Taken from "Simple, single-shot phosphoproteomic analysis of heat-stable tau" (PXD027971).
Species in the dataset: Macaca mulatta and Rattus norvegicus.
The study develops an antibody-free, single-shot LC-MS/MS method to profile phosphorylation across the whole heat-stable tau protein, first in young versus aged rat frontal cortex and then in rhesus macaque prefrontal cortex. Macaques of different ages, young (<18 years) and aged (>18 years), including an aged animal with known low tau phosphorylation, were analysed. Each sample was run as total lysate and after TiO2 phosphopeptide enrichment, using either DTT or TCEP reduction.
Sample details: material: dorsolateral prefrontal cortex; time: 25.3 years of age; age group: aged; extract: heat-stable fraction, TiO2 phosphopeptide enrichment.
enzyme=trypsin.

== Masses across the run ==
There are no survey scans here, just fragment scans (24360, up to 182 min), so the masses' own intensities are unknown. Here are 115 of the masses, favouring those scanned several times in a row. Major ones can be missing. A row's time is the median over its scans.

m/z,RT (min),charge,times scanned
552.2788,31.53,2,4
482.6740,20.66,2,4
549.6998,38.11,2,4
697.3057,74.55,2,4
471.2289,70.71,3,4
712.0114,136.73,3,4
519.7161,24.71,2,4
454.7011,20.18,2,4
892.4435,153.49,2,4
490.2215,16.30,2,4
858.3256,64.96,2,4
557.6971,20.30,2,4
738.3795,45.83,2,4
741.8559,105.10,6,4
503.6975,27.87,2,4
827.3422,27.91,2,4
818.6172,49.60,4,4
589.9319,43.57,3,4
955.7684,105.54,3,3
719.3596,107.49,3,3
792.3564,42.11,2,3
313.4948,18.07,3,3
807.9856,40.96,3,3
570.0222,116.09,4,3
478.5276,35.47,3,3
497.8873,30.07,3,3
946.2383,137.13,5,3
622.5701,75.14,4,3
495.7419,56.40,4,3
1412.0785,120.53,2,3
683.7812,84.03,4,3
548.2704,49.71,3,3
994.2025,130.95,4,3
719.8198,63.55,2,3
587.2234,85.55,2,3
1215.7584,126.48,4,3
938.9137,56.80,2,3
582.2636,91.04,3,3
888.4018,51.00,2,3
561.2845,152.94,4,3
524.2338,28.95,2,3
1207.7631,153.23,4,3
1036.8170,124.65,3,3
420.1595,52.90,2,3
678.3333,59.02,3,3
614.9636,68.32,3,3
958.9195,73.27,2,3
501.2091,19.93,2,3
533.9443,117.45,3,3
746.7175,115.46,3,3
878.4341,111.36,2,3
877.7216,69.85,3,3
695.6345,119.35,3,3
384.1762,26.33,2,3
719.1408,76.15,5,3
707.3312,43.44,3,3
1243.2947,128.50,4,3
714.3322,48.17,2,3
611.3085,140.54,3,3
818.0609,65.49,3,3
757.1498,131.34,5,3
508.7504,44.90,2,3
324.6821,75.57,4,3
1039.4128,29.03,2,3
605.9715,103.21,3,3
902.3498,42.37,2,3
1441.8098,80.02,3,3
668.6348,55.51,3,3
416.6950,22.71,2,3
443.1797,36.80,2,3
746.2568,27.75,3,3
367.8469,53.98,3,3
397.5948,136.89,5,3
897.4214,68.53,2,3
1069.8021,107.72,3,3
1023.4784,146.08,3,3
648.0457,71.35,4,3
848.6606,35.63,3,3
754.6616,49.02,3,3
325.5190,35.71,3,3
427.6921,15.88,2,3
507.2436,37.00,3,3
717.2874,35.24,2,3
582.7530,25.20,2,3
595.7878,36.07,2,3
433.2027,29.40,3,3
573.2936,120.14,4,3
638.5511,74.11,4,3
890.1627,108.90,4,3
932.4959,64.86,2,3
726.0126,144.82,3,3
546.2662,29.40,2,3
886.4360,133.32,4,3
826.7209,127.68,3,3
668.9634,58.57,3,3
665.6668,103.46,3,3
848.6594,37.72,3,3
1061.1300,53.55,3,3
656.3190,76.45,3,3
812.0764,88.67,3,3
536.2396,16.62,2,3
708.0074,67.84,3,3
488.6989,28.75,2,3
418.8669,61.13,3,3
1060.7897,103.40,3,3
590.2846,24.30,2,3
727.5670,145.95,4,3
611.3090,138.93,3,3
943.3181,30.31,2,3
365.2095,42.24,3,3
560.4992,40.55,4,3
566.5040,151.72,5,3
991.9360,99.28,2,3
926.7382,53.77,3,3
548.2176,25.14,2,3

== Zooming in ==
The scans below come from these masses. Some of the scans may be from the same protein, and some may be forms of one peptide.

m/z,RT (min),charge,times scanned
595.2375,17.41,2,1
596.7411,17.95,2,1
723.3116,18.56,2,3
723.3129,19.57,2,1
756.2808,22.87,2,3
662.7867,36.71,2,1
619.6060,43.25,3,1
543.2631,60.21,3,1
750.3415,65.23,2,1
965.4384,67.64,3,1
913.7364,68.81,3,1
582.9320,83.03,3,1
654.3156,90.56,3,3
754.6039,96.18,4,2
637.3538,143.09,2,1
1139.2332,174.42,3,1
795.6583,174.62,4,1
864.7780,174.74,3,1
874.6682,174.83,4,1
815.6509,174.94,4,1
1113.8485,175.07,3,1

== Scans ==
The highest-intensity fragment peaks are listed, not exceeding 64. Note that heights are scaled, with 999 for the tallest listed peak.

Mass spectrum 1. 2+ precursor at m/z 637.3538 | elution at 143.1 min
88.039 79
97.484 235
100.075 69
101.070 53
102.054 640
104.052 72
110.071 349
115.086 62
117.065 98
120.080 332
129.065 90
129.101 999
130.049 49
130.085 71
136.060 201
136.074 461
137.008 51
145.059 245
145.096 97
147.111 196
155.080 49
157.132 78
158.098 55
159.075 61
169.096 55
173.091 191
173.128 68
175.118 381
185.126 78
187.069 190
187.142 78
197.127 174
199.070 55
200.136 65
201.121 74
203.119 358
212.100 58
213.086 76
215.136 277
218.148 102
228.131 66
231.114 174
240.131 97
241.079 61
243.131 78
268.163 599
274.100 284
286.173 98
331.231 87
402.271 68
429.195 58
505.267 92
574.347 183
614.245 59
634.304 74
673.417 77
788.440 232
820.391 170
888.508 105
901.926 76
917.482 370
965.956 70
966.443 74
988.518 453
Plausible peptides: {"ATLAEDVTAALAK": 0.99}
Peak annotations: 88.04 = immonium D, 102.05 = immonium E, 129.10 = y1-H2O, 130.09 = y1-NH3, 145.10 = a2, 147.11 = y1, 155.08 = b2-H2O, 173.09 = b2, 200.14 = y2-H2O, 201.12 = y2-NH3, 218.15 = y2, 268.16 = b3-H2O, 286.17 = b3, 331.23 = y3, 402.27 = y4, 429.20 = int LAED, 574.35 = y6, 673.42 = y7, 788.44 = y8, 917.48 = y9, 988.52 = y10

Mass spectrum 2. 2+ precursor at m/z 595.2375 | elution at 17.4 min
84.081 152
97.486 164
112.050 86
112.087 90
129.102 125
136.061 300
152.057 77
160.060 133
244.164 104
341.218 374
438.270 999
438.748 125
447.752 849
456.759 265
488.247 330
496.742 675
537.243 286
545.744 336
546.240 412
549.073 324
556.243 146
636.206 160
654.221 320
Plausible peptides: {"S[+79.9663]RSSSS[+79.9663]PPPK": 0.25, "SRSS[+79.9663]SS[+79.9663]PPPK": 0.15, "SRS[+79.9663]SSS[+79.9663]PPPK": 0.15, "SRSSS[+79.9663]S[+79.9663]PPPK": 0.10}
Peak annotations under the best match: 84.08 = immonium K-NH3, 112.09 = immonium R-NH3, 129.10 = y1-H2O, 244.16 = y2, 341.22 = y3, 438.27 = y4, 546.24 = prec-H3PO4 2+, 654.22 = b6-H3PO4

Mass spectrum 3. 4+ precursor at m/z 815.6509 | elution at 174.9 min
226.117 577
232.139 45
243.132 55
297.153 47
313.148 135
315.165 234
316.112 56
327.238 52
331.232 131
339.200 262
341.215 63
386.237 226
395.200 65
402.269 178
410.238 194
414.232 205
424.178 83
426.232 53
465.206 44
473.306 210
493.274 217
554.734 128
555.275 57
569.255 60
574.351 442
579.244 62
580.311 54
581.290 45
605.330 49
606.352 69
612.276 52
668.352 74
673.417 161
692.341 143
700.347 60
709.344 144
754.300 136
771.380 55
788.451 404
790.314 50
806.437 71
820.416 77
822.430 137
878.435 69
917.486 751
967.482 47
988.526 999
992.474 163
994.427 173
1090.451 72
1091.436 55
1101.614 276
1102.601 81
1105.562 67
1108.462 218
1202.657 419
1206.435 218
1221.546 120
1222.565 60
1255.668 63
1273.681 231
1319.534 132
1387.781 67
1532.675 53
Plausible peptides: {"LSNVSSS[+79.9663]GS[+79.9663]INLLESPQLATLAEDVTAALAK": 0.25, "LSNVSS[+79.9663]SGS[+79.9663]INLLESPQLATLAEDVTAALAK": 0.25, "LSNVSS[+79.9663]S[+79.9663]GSINLLESPQLATLAEDVTAALAK": 0.20, "LSNVS[+79.9663]SSGS[+79.9663]INLLESPQLATLAEDVTAALAK": 0.10}
Peak annotations under the best match: 226.12 = int PQ, 243.13 = int LE, 297.15 = b3-H2O, 313.15 = int SPQ, 315.17 = b3, 316.11 = int AED, 331.23 = y3, 339.20 = int PQL, 341.22 = int INL, 386.24 = a4, 402.27 = y4, 410.24 = int PQLA, 414.23 = b4, 426.23 = int SPQL, 473.31 = y5, 574.35 = y6, 673.42 = y7, 788.45 = y8, 806.44 = y16 2+, 917.49 = y9, 988.53 = y10, 994.43 = b10-H3PO4, 1101.61 = y11, 1108.46 = b11-H3PO4, 1202.66 = y12, 1206.44 = b11, 1221.55 = b12-H3PO4, 1255.67 = y13-H2O, 1273.68 = y13, 1319.53 = b12

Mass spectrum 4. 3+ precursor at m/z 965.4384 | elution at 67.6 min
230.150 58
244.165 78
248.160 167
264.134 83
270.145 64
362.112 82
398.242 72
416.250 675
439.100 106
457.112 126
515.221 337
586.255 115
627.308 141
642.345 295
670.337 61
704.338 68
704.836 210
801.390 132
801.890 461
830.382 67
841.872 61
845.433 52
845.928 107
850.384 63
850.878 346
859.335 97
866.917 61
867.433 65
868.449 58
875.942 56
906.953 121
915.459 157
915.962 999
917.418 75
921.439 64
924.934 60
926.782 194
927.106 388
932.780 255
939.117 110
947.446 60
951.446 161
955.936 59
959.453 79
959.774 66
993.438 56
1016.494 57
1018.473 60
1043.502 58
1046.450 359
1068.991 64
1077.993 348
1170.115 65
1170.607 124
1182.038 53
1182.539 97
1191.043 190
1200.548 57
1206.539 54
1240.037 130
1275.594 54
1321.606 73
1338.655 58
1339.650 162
Plausible peptides: {"RGEGDAPFSEPGTTNTQRPSS[+79.9663]PEPATK": 0.85, "RGEGDAPFSEPGTTNTQRPS[+79.9663]SPEPATK": 0.05}
Peak annotations under the best match: 230.15 = y2-H2O, 248.16 = y2, 270.15 = int PAT, 398.24 = y4-H2O, 416.25 = y4, 515.22 = b5, 586.26 = b6, 642.35 = y6, 830.38 = b8, 875.94 = y17-H3PO4 2+, 917.42 = b9, 924.93 = y17 2+, 932.78 = prec-H3PO4 3+, 951.45 = b18 2+, 959.77 = prec-NH3 3+, 993.44 = y9, 1043.50 = b20 2+, 1046.45 = b10, 1077.99 = b21-H3PO4 2+, 1182.04 = y22-NH3 2+, 1182.54 = b12-H2O, 1191.04 = b23-H3PO4 2+, 1200.55 = b12, 1240.04 = b23 2+

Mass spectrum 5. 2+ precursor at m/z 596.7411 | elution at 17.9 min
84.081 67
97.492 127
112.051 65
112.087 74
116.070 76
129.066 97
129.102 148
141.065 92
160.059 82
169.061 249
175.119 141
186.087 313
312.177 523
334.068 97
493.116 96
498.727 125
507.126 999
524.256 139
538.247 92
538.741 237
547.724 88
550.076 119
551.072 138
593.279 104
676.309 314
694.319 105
Plausible peptides: {"GQSQTS[+79.9663]PDHR": 0.95}
Peak annotations: 112.09 = immonium R-NH3, 169.06 = b2-NH3, 175.12 = y1, 186.09 = b2, 312.18 = y2, 524.26 = y4, 593.28 = y5-H3PO4, 694.32 = y6-H3PO4

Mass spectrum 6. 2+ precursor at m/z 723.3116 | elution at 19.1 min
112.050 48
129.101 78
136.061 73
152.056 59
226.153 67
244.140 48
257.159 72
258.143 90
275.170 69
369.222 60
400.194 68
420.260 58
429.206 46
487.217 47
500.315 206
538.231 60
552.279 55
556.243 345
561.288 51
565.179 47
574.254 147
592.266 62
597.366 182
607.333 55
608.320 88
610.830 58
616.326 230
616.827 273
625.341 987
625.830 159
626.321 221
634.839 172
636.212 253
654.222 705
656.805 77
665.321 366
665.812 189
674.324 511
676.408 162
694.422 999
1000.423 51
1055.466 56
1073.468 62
Plausible peptides: {"SRSS[+79.9663]SS[+79.9663]PPPKQK": 0.35, "SRS[+79.9663]SSS[+79.9663]PPPKQK": 0.35, "SRSSS[+79.9663]S[+79.9663]PPPKQK": 0.20, "S[+79.9663]RSSSS[+79.9663]PPPKQK": 0.05}
Peak annotations under the best match: 129.10 = y1-H2O, 244.14 = b2, 257.16 = y2-H2O, 258.14 = y2-NH3, 275.17 = y2, 400.19 = b4-H3PO4, 420.26 = int PPPK, 487.22 = b5-H3PO4, 500.32 = y4, 597.37 = y5, 654.22 = b6-H3PO4, 674.32 = prec-H3PO4 2+, 694.42 = y6, 1073.47 = b10-H3PO4

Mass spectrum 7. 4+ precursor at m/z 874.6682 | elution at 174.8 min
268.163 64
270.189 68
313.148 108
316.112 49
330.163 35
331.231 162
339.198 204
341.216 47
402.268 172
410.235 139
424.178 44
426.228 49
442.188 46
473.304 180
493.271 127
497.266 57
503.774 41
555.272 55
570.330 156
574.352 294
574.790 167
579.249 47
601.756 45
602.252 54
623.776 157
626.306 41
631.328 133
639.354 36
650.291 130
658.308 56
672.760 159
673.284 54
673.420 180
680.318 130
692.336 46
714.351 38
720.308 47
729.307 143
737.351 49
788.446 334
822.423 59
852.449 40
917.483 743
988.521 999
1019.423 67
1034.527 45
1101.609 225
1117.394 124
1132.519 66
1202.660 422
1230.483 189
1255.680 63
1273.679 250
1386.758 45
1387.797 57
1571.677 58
Plausible peptides: {"RLSNVS[+79.9663]S[+79.9663]S[+79.9663]GSINLLESPQLATLAEDVTAALAK": 0.25, "RLSNVS[+79.9663]S[+79.9663]SGS[+79.9663]INLLESPQLATLAEDVTAALAK": 0.20, "RLSNVS[+79.9663]SS[+79.9663]GS[+79.9663]INLLESPQLATLAEDVTAALAK": 0.15, "RLSNVSS[+79.9663]S[+79.9663]GS[+79.9663]INLLESPQLATLAEDVTAALAK": 0.15}
Peak annotations under the best match: 270.19 = b2, 313.15 = int SPQ, 316.11 = int AED, 330.16 = int LES, 331.23 = y3, 339.20 = int PQL, 341.22 = int INL, 402.27 = y4, 410.24 = int PQLA, 426.23 = int SPQL, 442.19 = int ESPQ, 473.30 = y5, 570.33 = b5, 574.35 = y6, 639.35 = b6-H3PO4, 672.76 = b12-H3PO4 2+, 673.42 = y7, 720.31 = b6-NH3, 729.31 = b13-H3PO4 2+, 788.45 = y8, 917.48 = y9, 988.52 = y10, 1101.61 = y11, 1117.39 = b10-H3PO4, 1202.66 = y12, 1230.48 = b11-H3PO4, 1255.68 = y13-H2O, 1273.68 = y13, 1386.76 = y14

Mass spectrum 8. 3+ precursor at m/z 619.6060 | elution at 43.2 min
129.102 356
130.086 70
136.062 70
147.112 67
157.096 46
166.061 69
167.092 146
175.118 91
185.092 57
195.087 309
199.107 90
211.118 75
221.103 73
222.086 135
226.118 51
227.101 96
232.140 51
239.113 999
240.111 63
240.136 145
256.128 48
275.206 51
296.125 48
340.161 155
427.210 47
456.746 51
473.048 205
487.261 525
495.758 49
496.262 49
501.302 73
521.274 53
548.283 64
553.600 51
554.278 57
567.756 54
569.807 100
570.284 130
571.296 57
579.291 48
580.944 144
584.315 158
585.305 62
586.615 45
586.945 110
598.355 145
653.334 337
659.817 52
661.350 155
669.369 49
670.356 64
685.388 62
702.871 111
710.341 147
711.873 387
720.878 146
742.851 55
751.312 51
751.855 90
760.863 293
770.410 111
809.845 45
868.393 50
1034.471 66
Plausible peptides: {"THTTALTGRS[+79.9663]PS[+79.9663]PASGR": 0.85, "THTTALT[+79.9663]GRSPS[+79.9663]PASGR": 0.05, "THTT[+79.9663]ALTGRSPS[+79.9663]PASGR": 0.05}
Peak annotations under the best match: 175.12 = y1, 211.12 = a2, 221.10 = b2-H2O, 232.14 = y2, 239.11 = b2, 256.13 = int PAS, 340.16 = b3, 487.26 = y5, 567.76 = y11-H3PO4 2+, 586.95 = prec-H3PO4 3+, 653.33 = y7-H3PO4, 659.82 = y13-H3PO4 2+, 710.34 = y14-H3PO4 2+, 751.31 = y7, 760.86 = y15-H3PO4 2+, 809.85 = y15 2+

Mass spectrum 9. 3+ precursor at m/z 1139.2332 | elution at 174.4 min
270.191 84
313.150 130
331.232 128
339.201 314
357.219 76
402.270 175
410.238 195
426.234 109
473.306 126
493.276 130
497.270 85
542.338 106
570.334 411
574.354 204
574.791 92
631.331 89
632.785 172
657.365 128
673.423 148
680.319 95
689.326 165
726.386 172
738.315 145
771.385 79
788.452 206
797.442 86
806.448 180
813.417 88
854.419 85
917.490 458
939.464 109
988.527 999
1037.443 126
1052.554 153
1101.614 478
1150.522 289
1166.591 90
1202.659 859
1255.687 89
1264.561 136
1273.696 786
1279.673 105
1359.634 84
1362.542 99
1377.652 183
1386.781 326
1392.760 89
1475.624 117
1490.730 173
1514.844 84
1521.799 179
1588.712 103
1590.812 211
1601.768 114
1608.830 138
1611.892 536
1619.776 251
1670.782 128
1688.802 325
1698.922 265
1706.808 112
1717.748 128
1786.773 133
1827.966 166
Relative to scan 1, the neutral mass is about 2141.98 Da heavier. The peaks in common include that scan's y3, y4, y6, y7, y8, y9 and y10.
Plausible peptides: {"RLSNVSS[+79.9663]SGS[+79.9663]INLLESPQLATLAEDVTAALAK": 0.55, "RLSNVSSS[+79.9663]GS[+79.9663]INLLESPQLATLAEDVTAALAK": 0.35}
Peak annotations under the best match: 270.19 = b2, 313.15 = int SPQ, 331.23 = y3, 339.20 = int PQL, 357.22 = b3, 402.27 = y4, 410.24 = int PQLA, 426.23 = int SPQL, 473.31 = y5, 542.34 = a5, 570.33 = b5, 574.35 = y6, 632.79 = b12-H3PO4 2+, 657.37 = b6, 673.42 = y7, 689.33 = b13-H3PO4 2+, 726.39 = b7-H3PO4, 738.32 = b13 2+, 788.45 = y8, 797.44 = y16-H2O 2+, 806.45 = y16 2+, 813.42 = b8-H3PO4, 917.49 = y9, 988.53 = y10, 1037.44 = b10-H3PO4, 1101.61 = y11, 1150.52 = b11-H3PO4, 1202.66 = y12, 1255.69 = y13-H2O, 1264.56 = b12-H3PO4, 1273.70 = y13, 1362.54 = b12, 1377.65 = b13-H3PO4, 1386.78 = y14, 1475.62 = b13, 1490.73 = b14-H3PO4, 1514.84 = y15, 1588.71 = b14, 1611.89 = y16, 1619.78 = b15-H3PO4, 1698.92 = y17, 1706.81 = b16-H3PO4, 1717.75 = b15, 1786.77 = b16-H2O, 1827.97 = y18

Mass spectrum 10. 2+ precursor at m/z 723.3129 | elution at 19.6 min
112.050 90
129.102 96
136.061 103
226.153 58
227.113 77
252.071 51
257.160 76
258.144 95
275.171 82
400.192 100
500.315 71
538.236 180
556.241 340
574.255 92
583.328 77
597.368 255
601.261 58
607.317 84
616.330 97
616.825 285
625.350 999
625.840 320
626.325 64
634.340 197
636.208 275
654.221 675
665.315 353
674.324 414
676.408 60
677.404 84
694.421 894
Plausible peptides: {"SRSS[+79.9663]SS[+79.9663]PPPKQK": 0.35, "SRS[+79.9663]SSS[+79.9663]PPPKQK": 0.25, "S[+79.9663]RSSSS[+79.9663]PPPKQK": 0.15, "SRSSS[+79.9663]S[+79.9663]PPPKQK": 0.15}
Peak annotations under the best match: 129.10 = y1-H2O, 226.15 = int PK, 227.11 = b2-NH3, 257.16 = y2-H2O, 258.14 = y2-NH3, 275.17 = y2, 400.19 = b4-H3PO4, 500.32 = y4, 597.37 = y5, 601.26 = b11-H3PO4 2+, 654.22 = b6-H3PO4, 674.32 = prec-H3PO4 2+, 677.40 = y6-NH3, 694.42 = y6

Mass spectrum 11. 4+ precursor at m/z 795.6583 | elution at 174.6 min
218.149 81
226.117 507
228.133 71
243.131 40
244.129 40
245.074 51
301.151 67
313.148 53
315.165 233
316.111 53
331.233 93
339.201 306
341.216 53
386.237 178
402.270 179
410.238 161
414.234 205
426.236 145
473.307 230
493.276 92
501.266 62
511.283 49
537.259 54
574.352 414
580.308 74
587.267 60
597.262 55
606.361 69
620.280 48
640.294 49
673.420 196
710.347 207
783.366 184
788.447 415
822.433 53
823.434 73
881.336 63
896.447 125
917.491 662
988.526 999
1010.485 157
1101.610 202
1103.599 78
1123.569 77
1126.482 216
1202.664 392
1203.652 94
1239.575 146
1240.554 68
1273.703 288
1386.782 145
Plausible peptides: {"LSNVSSS[+79.9663]GSINLLESPQLATLAEDVTAALAK": 0.40, "LSNVSS[+79.9663]SGSINLLESPQLATLAEDVTAALAK": 0.30, "LSNVSSSGS[+79.9663]INLLESPQLATLAEDVTAALAK": 0.20}
Peak annotations under the best match: 218.15 = y2, 226.12 = int PQ, 228.13 = int IN, 244.13 = int TAA, 245.07 = int ED, 301.15 = int SNV, 313.15 = int SPQ, 315.17 = b3, 316.11 = int AED, 331.23 = y3, 339.20 = int PQL, 341.22 = int INL, 386.24 = a4, 402.27 = y4, 410.24 = int PQLA, 414.23 = b4, 426.24 = int SPQL, 473.31 = y5, 501.27 = b5, 511.28 = int PQLAT, 574.35 = y6, 673.42 = y7, 788.45 = y8, 881.34 = b9-H2O, 917.49 = y9, 988.53 = y10, 1101.61 = y11, 1126.48 = b11, 1202.66 = y12, 1273.70 = y13, 1386.78 = y14

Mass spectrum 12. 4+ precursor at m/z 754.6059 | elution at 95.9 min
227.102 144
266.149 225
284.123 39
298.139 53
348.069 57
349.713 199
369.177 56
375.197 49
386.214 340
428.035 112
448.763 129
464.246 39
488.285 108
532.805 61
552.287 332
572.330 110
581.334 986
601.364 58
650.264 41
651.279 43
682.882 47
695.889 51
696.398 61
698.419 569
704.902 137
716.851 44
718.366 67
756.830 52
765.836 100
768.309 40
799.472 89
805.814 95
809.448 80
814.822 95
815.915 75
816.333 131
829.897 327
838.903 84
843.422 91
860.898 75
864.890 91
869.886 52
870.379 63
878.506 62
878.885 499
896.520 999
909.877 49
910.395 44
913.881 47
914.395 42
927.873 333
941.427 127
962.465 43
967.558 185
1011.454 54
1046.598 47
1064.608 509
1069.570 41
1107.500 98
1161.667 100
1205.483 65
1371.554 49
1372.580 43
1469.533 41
Plausible peptides: {"SAARPS[+79.9663]PS[+79.9663]PERSSTGPEPPAPTPLLAER": 0.65, "SAARPS[+79.9663]PSPERSS[+79.9663]TGPEPPAPTPLLAER": 0.15, "SAARPS[+79.9663]PSPERS[+79.9663]STGPEPPAPTPLLAER": 0.15}
Peak annotations under the best match: 227.10 = int PE, 266.15 = int PPA, 284.12 = int GPE, 349.71 = y6 2+, 375.20 = y3, 386.21 = b4, 448.76 = y8 2+, 464.25 = int PPAPT, 488.29 = y4, 532.81 = y10 2+, 552.29 = b6-H3PO4, 572.33 = y11-H2O 2+, 581.33 = y11 2+, 601.36 = y5, 650.26 = b6, 698.42 = y6, 765.84 = b15-H3PO4 2+, 799.47 = y7, 805.81 = b15-H2O 2+, 814.82 = b15 2+, 816.33 = b8-H3PO4, 878.51 = y8-H2O, 878.89 = b17-H3PO4 2+, 896.52 = y8, 927.87 = b17 2+, 967.56 = y9, 1011.45 = b20-H3PO4 2+, 1046.60 = y10-H2O, 1064.61 = y10, 1161.67 = y11, 1372.58 = b13-H3PO4

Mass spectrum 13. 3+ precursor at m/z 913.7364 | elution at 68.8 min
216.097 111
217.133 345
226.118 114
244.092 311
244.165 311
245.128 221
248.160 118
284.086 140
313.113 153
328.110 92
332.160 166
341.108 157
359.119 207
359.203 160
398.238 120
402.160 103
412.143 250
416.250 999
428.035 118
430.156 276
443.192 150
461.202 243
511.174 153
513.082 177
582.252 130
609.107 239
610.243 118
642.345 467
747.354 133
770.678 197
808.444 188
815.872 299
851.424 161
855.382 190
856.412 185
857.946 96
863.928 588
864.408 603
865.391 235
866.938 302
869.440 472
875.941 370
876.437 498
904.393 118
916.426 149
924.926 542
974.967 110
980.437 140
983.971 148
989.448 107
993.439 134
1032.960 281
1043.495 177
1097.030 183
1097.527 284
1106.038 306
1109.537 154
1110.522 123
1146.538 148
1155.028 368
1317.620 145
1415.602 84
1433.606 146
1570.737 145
Plausible peptides: {"GEGDAPFSEPGTTNTQRPSS[+79.9663]PEPATK via the M+1 peak": 0.75, "GEGDAPFSEPGTTNTQRPS[+79.9663]SPEPATK via the M+1 peak": 0.10}
Peak annotations under the best match: 216.10 = a3, 244.09 = b3, 248.16 = y2, 332.16 = int PFS, 341.11 = b4-H2O, 359.12 = b4, 398.24 = y4-H2O, 402.16 = a5, 412.14 = b5-H2O, 416.25 = y4, 430.16 = b5, 461.20 = int PFSE, 642.35 = y6, 875.94 = y17-H3PO4 2+, 876.44 = y17-H3PO4 2+ M+1, 924.93 = y17 2+, 980.44 = y18-H2O 2+, 983.97 = y19-H3PO4 2+, 989.45 = y18 2+, 1032.96 = y19 2+, 1106.04 = y21-H3PO4 2+, 1155.03 = y21 2+

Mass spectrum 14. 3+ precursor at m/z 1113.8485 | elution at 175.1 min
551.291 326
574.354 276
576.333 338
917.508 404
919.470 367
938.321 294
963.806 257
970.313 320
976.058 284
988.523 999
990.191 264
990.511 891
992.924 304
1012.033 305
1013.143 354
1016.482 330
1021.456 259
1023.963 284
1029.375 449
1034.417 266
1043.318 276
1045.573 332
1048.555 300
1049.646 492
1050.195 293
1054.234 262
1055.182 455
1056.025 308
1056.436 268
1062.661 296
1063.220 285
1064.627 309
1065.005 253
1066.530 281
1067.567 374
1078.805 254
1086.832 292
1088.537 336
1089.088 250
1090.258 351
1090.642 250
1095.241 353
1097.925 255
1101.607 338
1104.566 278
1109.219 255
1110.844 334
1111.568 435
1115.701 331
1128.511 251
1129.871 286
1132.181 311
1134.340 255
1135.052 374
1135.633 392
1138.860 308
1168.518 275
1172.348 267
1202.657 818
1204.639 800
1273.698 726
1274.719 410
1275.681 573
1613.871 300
Plausible peptides: {"LSNVS[+79.9663]S[+79.9663]SGSINLLES[+79.9663]PQLATLAEDVTAALAK": 0.05, "LSNVS[+79.9663]SSGS[+79.9663]INLLES[+79.9663]PQLATLAEDVTAALAK": 0.05, "LSNVSS[+79.9663]SGS[+79.9663]INLLES[+79.9663]PQLATLAEDVTAALAK": 0.05, "LSNVS[+79.9663]SS[+79.9663]GSINLLES[+79.9663]PQLATLAEDVTAALAK": 0.05}
Peak annotations under the best match: 574.35 = y6, 917.51 = y9, 988.52 = y10, 1067.57 = y20 2+, 1101.61 = y11, 1202.66 = y12, 1273.70 = y13

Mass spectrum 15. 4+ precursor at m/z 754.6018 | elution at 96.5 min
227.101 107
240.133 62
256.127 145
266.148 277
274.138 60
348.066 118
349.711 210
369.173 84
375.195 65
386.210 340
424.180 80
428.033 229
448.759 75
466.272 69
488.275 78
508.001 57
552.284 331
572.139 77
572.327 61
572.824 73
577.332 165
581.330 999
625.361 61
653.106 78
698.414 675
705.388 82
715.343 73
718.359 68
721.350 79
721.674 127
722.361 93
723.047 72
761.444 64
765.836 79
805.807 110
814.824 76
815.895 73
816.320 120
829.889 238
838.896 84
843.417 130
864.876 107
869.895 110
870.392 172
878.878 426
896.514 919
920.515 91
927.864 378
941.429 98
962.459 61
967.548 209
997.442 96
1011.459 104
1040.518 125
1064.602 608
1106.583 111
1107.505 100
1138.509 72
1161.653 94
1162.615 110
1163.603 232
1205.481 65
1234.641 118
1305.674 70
Plausible peptides: {"SAARPS[+79.9663]PS[+79.9663]PERSSTGPEPPAPTPLLAER": 0.40, "SAARPS[+79.9663]PSPERSS[+79.9663]TGPEPPAPTPLLAER": 0.15, "SAARPS[+79.9663]PSPERS[+79.9663]STGPEPPAPTPLLAER": 0.10, "SAARPSPS[+79.9663]PERSS[+79.9663]TGPEPPAPTPLLAER": 0.05}
Peak annotations under the best match: 227.10 = int PE, 256.13 = int TGP, 266.15 = int PPA, 349.71 = y6 2+, 375.20 = y3, 386.21 = b4, 448.76 = y8 2+, 488.28 = y4, 552.28 = b6-H3PO4, 572.33 = y11-H2O 2+, 572.82 = y11-NH3 2+, 577.33 = int PAPTPL, 581.33 = y11 2+, 698.41 = y6, 765.84 = b15-H3PO4 2+, 805.81 = b15-H2O 2+, 814.82 = b15 2+, 878.88 = b17-H3PO4 2+, 896.51 = y8, 927.86 = b17 2+, 967.55 = y9, 1011.46 = b20-H3PO4 2+, 1064.60 = y10, 1161.65 = y11

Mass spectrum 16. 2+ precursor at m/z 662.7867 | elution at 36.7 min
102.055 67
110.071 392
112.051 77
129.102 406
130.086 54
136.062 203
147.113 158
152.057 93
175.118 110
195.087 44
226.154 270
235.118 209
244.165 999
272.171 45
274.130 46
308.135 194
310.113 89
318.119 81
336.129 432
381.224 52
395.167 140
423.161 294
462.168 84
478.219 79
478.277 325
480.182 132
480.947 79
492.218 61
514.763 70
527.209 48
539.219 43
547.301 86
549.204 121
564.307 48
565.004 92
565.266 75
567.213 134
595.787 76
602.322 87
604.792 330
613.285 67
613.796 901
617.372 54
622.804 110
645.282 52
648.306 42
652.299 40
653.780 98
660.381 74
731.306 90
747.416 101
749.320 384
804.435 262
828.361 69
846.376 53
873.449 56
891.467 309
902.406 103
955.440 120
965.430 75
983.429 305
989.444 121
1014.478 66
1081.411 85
Plausible peptides: {"[-17.0265]-QSHSGSIS[+79.9663]PHPK": 0.99}
Peak annotations: 110.07 = immonium H, 129.10 = y1-H2O, 130.09 = y1-NH3, 147.11 = y1, 226.15 = y2-H2O, 235.12 = int PH, 244.17 = y2, 308.14 = a3, 318.12 = b3-H2O, 336.13 = b3, 381.22 = y3, 395.17 = a4, 423.16 = b4, 462.17 = b5-H2O, 478.28 = y4, 480.18 = b5, 492.22 = b10-H3PO4 2+, 514.76 = y10-H3PO4 2+, 539.22 = a6, 547.30 = y5-H3PO4, 549.20 = b6-H2O, 567.21 = b6, 613.80 = prec-H3PO4 2+, 653.78 = prec-H2O 2+, 660.38 = y6-H3PO4, 747.42 = y7-H3PO4, 749.32 = b8-H3PO4, 804.44 = y8-H3PO4, 828.36 = y7-NH3, 846.38 = b9-H3PO4, 891.47 = y9-H3PO4, 902.41 = y8, 983.43 = b10-H3PO4, 989.44 = y9, 1081.41 = b10

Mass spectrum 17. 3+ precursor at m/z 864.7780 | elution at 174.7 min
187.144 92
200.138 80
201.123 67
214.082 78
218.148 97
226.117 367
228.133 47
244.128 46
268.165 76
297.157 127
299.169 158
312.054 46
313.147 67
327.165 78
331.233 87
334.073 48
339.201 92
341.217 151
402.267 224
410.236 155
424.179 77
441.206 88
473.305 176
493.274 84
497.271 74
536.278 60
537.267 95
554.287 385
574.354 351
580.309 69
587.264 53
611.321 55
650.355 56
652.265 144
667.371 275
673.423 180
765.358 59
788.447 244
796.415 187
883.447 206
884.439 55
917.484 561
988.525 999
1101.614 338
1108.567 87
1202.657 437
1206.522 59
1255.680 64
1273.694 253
Plausible peptides: {"SGS[+79.9663]INLLESPQLATLAEDVTAALAK": 0.50, "S[+79.9663]GSINLLESPQLATLAEDVTAALAK": 0.50}
Peak annotations under the best match: 200.14 = y2-H2O, 201.12 = y2-NH3, 214.08 = b3-H3PO4, 218.15 = y2, 226.12 = int PQ, 228.13 = int IN, 244.13 = int TAA, 312.05 = b3, 313.15 = int SPQ, 327.17 = b4-H3PO4, 331.23 = y3, 339.20 = int PQL, 341.22 = int INL, 402.27 = y4, 410.24 = int PQLA, 441.21 = b5-H3PO4, 473.31 = y5, 554.29 = b6-H3PO4, 574.35 = y6, 652.27 = b6, 667.37 = b7-H3PO4, 673.42 = y7, 765.36 = b7, 788.45 = y8, 796.42 = b8-H3PO4, 883.45 = b9-H3PO4, 917.48 = y9, 988.53 = y10, 1101.61 = y11, 1108.57 = b11-H3PO4, 1202.66 = y12, 1206.52 = b11, 1255.68 = y13-H2O, 1273.69 = y13

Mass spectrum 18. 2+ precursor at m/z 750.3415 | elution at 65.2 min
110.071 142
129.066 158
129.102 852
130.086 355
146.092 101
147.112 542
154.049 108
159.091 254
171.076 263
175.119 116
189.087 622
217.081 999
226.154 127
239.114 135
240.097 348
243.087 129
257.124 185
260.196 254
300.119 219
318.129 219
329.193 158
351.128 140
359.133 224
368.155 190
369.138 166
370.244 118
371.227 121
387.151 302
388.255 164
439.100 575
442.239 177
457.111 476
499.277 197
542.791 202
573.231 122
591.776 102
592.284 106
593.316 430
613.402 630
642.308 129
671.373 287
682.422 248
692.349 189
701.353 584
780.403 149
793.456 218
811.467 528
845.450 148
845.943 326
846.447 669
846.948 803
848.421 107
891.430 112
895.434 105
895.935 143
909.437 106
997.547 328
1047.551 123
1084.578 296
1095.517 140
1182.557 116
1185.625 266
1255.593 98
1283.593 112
Plausible peptides: {"SETSWES[+79.9663]PKQIK": 0.99}
Peak annotations: 129.10 = y1-H2O, 130.09 = y1-NH3, 147.11 = y1, 159.09 = immonium W, 189.09 = a2, 217.08 = b2, 226.15 = int PK, 260.20 = y2, 300.12 = b3-H2O, 318.13 = b3, 370.24 = y3-H2O, 371.23 = y3-NH3, 387.15 = b4-H2O, 388.26 = y3, 499.28 = y8-H3PO4 2+, 542.79 = y9-H3PO4 2+, 573.23 = b5-H2O, 591.78 = y9 2+, 593.32 = y10-H3PO4 2+, 613.40 = y5, 642.31 = y10 2+, 682.42 = y6-H3PO4, 701.35 = prec-H3PO4 2+, 780.40 = y6, 811.47 = y7-H3PO4, 891.43 = y7-H2O, 909.44 = y7, 997.55 = y8-H3PO4, 1084.58 = y9-H3PO4, 1095.52 = y8, 1182.56 = y9, 1185.63 = y10-H3PO4, 1255.59 = b11-H3PO4, 1283.59 = y10

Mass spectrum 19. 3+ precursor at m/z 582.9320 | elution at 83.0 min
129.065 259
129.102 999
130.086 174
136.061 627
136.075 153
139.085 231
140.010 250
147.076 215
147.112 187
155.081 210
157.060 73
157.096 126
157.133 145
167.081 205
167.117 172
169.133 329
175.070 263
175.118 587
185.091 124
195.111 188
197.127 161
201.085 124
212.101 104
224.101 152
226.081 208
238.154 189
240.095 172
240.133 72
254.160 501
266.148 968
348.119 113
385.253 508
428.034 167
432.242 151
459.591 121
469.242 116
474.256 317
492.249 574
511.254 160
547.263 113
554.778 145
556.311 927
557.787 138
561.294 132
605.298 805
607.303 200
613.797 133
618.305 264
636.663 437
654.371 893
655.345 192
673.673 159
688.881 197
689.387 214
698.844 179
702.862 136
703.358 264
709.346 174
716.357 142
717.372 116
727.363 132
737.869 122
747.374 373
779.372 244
Plausible peptides: {"SSS[+79.9663]PVTELASRS[+79.9663]PIR": 0.70, "SSS[+79.9663]PVTELAS[+79.9663]RSPIR": 0.15}
Peak annotations under the best match: 147.08 = a2, 157.06 = b2-H2O, 175.07 = b2, 175.12 = y1, 385.25 = y3, 469.24 = y12 3+, 554.78 = y9 2+, 556.31 = y10-H3PO4 2+, 605.30 = y10 2+, 654.37 = y12-H3PO4 2+, 703.36 = y12 2+, 737.87 = y13-H3PO4 2+

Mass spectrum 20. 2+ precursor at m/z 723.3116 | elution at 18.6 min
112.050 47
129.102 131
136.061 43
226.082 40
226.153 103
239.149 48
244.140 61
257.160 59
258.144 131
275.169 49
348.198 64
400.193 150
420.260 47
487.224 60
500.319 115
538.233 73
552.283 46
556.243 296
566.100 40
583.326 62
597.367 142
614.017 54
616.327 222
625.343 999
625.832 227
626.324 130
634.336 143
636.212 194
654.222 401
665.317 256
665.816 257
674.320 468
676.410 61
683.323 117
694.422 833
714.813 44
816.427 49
Plausible peptides: {"SRSS[+79.9663]SS[+79.9663]PPPKQK": 0.50, "SRS[+79.9663]SSS[+79.9663]PPPKQK": 0.25, "SRSSS[+79.9663]S[+79.9663]PPPKQK": 0.20}
Peak annotations under the best match: 129.10 = y1-H2O, 244.14 = b2, 257.16 = y2-H2O, 258.14 = y2-NH3, 275.17 = y2, 400.19 = b4-H3PO4, 420.26 = int PPPK, 487.22 = b5-H3PO4, 500.32 = y4, 597.37 = y5, 654.22 = b6-H3PO4, 674.32 = prec-H3PO4 2+, 694.42 = y6

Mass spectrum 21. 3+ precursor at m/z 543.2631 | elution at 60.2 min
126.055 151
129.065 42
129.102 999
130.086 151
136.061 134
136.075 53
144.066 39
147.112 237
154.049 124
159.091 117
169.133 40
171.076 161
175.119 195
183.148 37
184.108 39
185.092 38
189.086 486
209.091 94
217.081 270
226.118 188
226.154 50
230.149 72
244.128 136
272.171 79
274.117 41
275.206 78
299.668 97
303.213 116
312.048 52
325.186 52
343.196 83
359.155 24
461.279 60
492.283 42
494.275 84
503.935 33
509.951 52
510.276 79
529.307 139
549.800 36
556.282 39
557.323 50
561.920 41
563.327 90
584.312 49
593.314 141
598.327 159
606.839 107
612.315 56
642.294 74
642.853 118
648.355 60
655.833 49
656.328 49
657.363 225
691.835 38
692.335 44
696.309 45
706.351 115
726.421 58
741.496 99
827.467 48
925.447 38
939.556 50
Compared with scan 18, the neutral mass is about 128.10 Da heavier. Shared peaks include scan 18's b2 and y1. Shifted by that mass, divided by the ion's charge: that scan's y5 to 741.50 (y6 here), y9 2+ to 655.83 (y10 2+ here), y10 2+ to 706.35 (y11 2+ here).
Plausible peptides: {"SETSWES[+79.9663]PKQIKK": 0.98}
Peak annotations: 129.10 = y1-H2O, 130.09 = y1-NH3, 147.11 = y1, 159.09 = immonium W, 189.09 = a2, 217.08 = b2, 275.21 = y2, 563.33 = y9-H3PO4 2+, 606.84 = y10-H3PO4 2+, 612.32 = y9 2+, 655.83 = y10 2+, 657.36 = y11-H3PO4 2+, 706.35 = y11 2+, 741.50 = y6, 939.56 = y8-H3PO4

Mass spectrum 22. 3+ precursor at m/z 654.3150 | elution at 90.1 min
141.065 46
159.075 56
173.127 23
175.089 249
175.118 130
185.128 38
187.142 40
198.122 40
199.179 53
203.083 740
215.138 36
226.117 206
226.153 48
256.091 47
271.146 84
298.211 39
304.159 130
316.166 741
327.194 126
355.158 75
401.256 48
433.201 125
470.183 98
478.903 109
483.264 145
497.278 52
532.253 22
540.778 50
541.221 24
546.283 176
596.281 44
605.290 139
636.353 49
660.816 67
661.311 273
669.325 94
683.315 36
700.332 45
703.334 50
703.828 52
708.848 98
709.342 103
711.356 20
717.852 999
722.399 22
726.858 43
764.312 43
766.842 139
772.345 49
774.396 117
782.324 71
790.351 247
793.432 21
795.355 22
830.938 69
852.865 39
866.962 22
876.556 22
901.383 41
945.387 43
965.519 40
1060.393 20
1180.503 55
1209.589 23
Plausible peptides: {"MALLPQEDATAS[+79.9663]PPRQR": 0.95}
Peak annotations: 175.09 = a2, 175.12 = y1, 185.13 = int AL, 198.12 = int PQ-CO, 203.08 = b2, 226.12 = int PQ, 298.21 = int ALL, 316.17 = b3, 327.19 = y5 2+, 355.16 = int PQE, 470.18 = int PQED, 483.26 = y9-H3PO4 2+, 532.25 = y9 2+, 540.78 = y10-H3PO4 2+, 541.22 = int PQEDA, 636.35 = b6-H2O, 669.33 = y12-H3PO4 2+, 717.85 = y13-H3PO4 2+, 722.40 = y6-H3PO4, 766.84 = y13 2+, 774.40 = y14-H3PO4 2+, 793.43 = y7-H3PO4, 830.94 = y15-H3PO4 2+, 965.52 = y9-H3PO4, 1209.59 = y11-H3PO4

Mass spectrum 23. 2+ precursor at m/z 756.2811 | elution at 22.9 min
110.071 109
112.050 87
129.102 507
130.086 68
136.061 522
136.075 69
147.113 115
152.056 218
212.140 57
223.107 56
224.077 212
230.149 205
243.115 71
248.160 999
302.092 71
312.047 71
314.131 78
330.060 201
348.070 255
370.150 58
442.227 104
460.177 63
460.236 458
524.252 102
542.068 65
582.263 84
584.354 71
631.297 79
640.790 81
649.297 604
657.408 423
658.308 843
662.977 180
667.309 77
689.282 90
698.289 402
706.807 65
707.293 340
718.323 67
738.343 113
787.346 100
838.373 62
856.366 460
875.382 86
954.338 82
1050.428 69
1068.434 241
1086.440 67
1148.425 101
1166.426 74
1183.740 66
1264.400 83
Plausible peptides: {"YSHSRSS[+79.9663]S[+79.9663]PDTK": 0.65, "YSHS[+79.9663]RSSS[+79.9663]PDTK": 0.15, "YSHSRS[+79.9663]SS[+79.9663]PDTK": 0.10, "YS[+79.9663]HSRSSS[+79.9663]PDTK": 0.05}
Peak annotations under the best match: 110.07 = immonium H, 129.10 = y1-H2O, 130.09 = y1-NH3, 136.08 = immonium Y, 147.11 = y1, 223.11 = a2, 230.15 = y2-H2O, 248.16 = y2, 314.13 = int PDT, 370.15 = b3-H2O, 442.23 = y4-H2O, 460.24 = y4, 631.30 = b5, 707.29 = prec-H3PO4 2+, 718.32 = b6, 787.35 = b7-H3PO4, 954.34 = b8-H3PO4, 1166.43 = b10-H3PO4, 1264.40 = b10

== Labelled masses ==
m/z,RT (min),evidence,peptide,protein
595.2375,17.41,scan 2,S[+79.9663]RSSSS[+79.9663]PPPK (only a guess),"SRRM2, if the peptide is right"
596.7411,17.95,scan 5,GQSQTS[+79.9663]PDHR,SRRM2
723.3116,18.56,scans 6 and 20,SRSS[+79.9663]SS[+79.9663]PPPKQK (site uncertain),SRRM2
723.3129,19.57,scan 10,SRSS[+79.9663]SS[+79.9663]PPPKQK (site uncertain),SRRM2
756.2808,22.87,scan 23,YSHSRSS[+79.9663]S[+79.9663]PDTK (site uncertain),SRRM2
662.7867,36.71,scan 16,[-17.0265]-QSHSGSIS[+79.9663]PHPK,SRRM2
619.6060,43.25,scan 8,THTTALTGRS[+79.9663]PS[+79.9663]PASGR (site uncertain),SRRM2
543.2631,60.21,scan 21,SETSWES[+79.9663]PKQIKK,MTDH
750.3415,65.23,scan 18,SETSWES[+79.9663]PKQIK,MTDH
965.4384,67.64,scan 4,RGEGDAPFSEPGTTNTQRPSS[+79.9663]PEPATK (site uncertain),SRRM2
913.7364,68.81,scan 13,GEGDAPFSEPGTTNTQRPSS[+79.9663]PEPATK via the M+1 peak (site uncertain),SRRM2
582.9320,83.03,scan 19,SSS[+79.9663]PVTELASRS[+79.9663]PIR (site uncertain),SRRM2
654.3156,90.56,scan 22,MALLPQEDATAS[+79.9663]PPRQR,SRRM2
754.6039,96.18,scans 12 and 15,SAARPS[+79.9663]PS[+79.9663]PERSSTGPEPPAPTPLLAER (site uncertain),SRRM2
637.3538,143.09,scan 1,ATLAEDVTAALAK,Microtubule-associated protein (G7N8T0)
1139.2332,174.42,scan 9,RLSNVSS[+79.9663]SGS[+79.9663]INLLESPQLATLAEDVTAALAK (site uncertain),Microtubule-associated protein (G7N8T0)
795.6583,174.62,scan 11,LSNVSSS[+79.9663]GSINLLESPQLATLAEDVTAALAK (site uncertain),Microtubule-associated protein (G7N8T0)
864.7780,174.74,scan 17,SGS[+79.9663]INLLESPQLATLAEDVTAALAK (site uncertain),Microtubule-associated protein (G7N8T0)
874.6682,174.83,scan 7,RLSNVS[+79.9663]S[+79.9663]S[+79.9663]GSINLLESPQLATLAEDVTAALAK (only a guess),"Microtubule-associated protein (G7N8T0), if the peptide is right"
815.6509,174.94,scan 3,LSNVSSS[+79.9663]GS[+79.9663]INLLESPQLATLAEDVTAALAK (only a guess),"Microtubule-associated protein (G7N8T0), if the peptide is right"
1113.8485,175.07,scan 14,LSNVS[+79.9663]S[+79.9663]SGSINLLES[+79.9663]PQLATLAEDVTAALAK (only a guess),"Microtubule-associated protein (G7N8T0), if the peptide is right"

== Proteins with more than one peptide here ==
- Scans 1, 9, 11 and 17: 4 peptides of Microtubule-associated protein (EGK_04746, G7N8T0). These scans cover residues 1793-1824 of its 1827 residues. Scans 3, 7 and 14 may belong here too.
- Scans 4, 5, 6, 8, 10, 12, 13, 16, 19, 20, 22 and 23: 10 peptides of Serine/arginine repetitive matrix 2 (SRRM2, A0A1D5RIX1). These scans cover residues 286-329, 346-373, 815-826, 967-978, 987-998, 1059-1068, 1101-1115 and 1168-1184 of its 2752 residues. Scans 2 and 15 may belong here too.
- Scans 18 and 21: 2 peptides of Metadherin (MTDH, A0A1D5QDU1). These scans cover residues 592-604 of its 612 residues.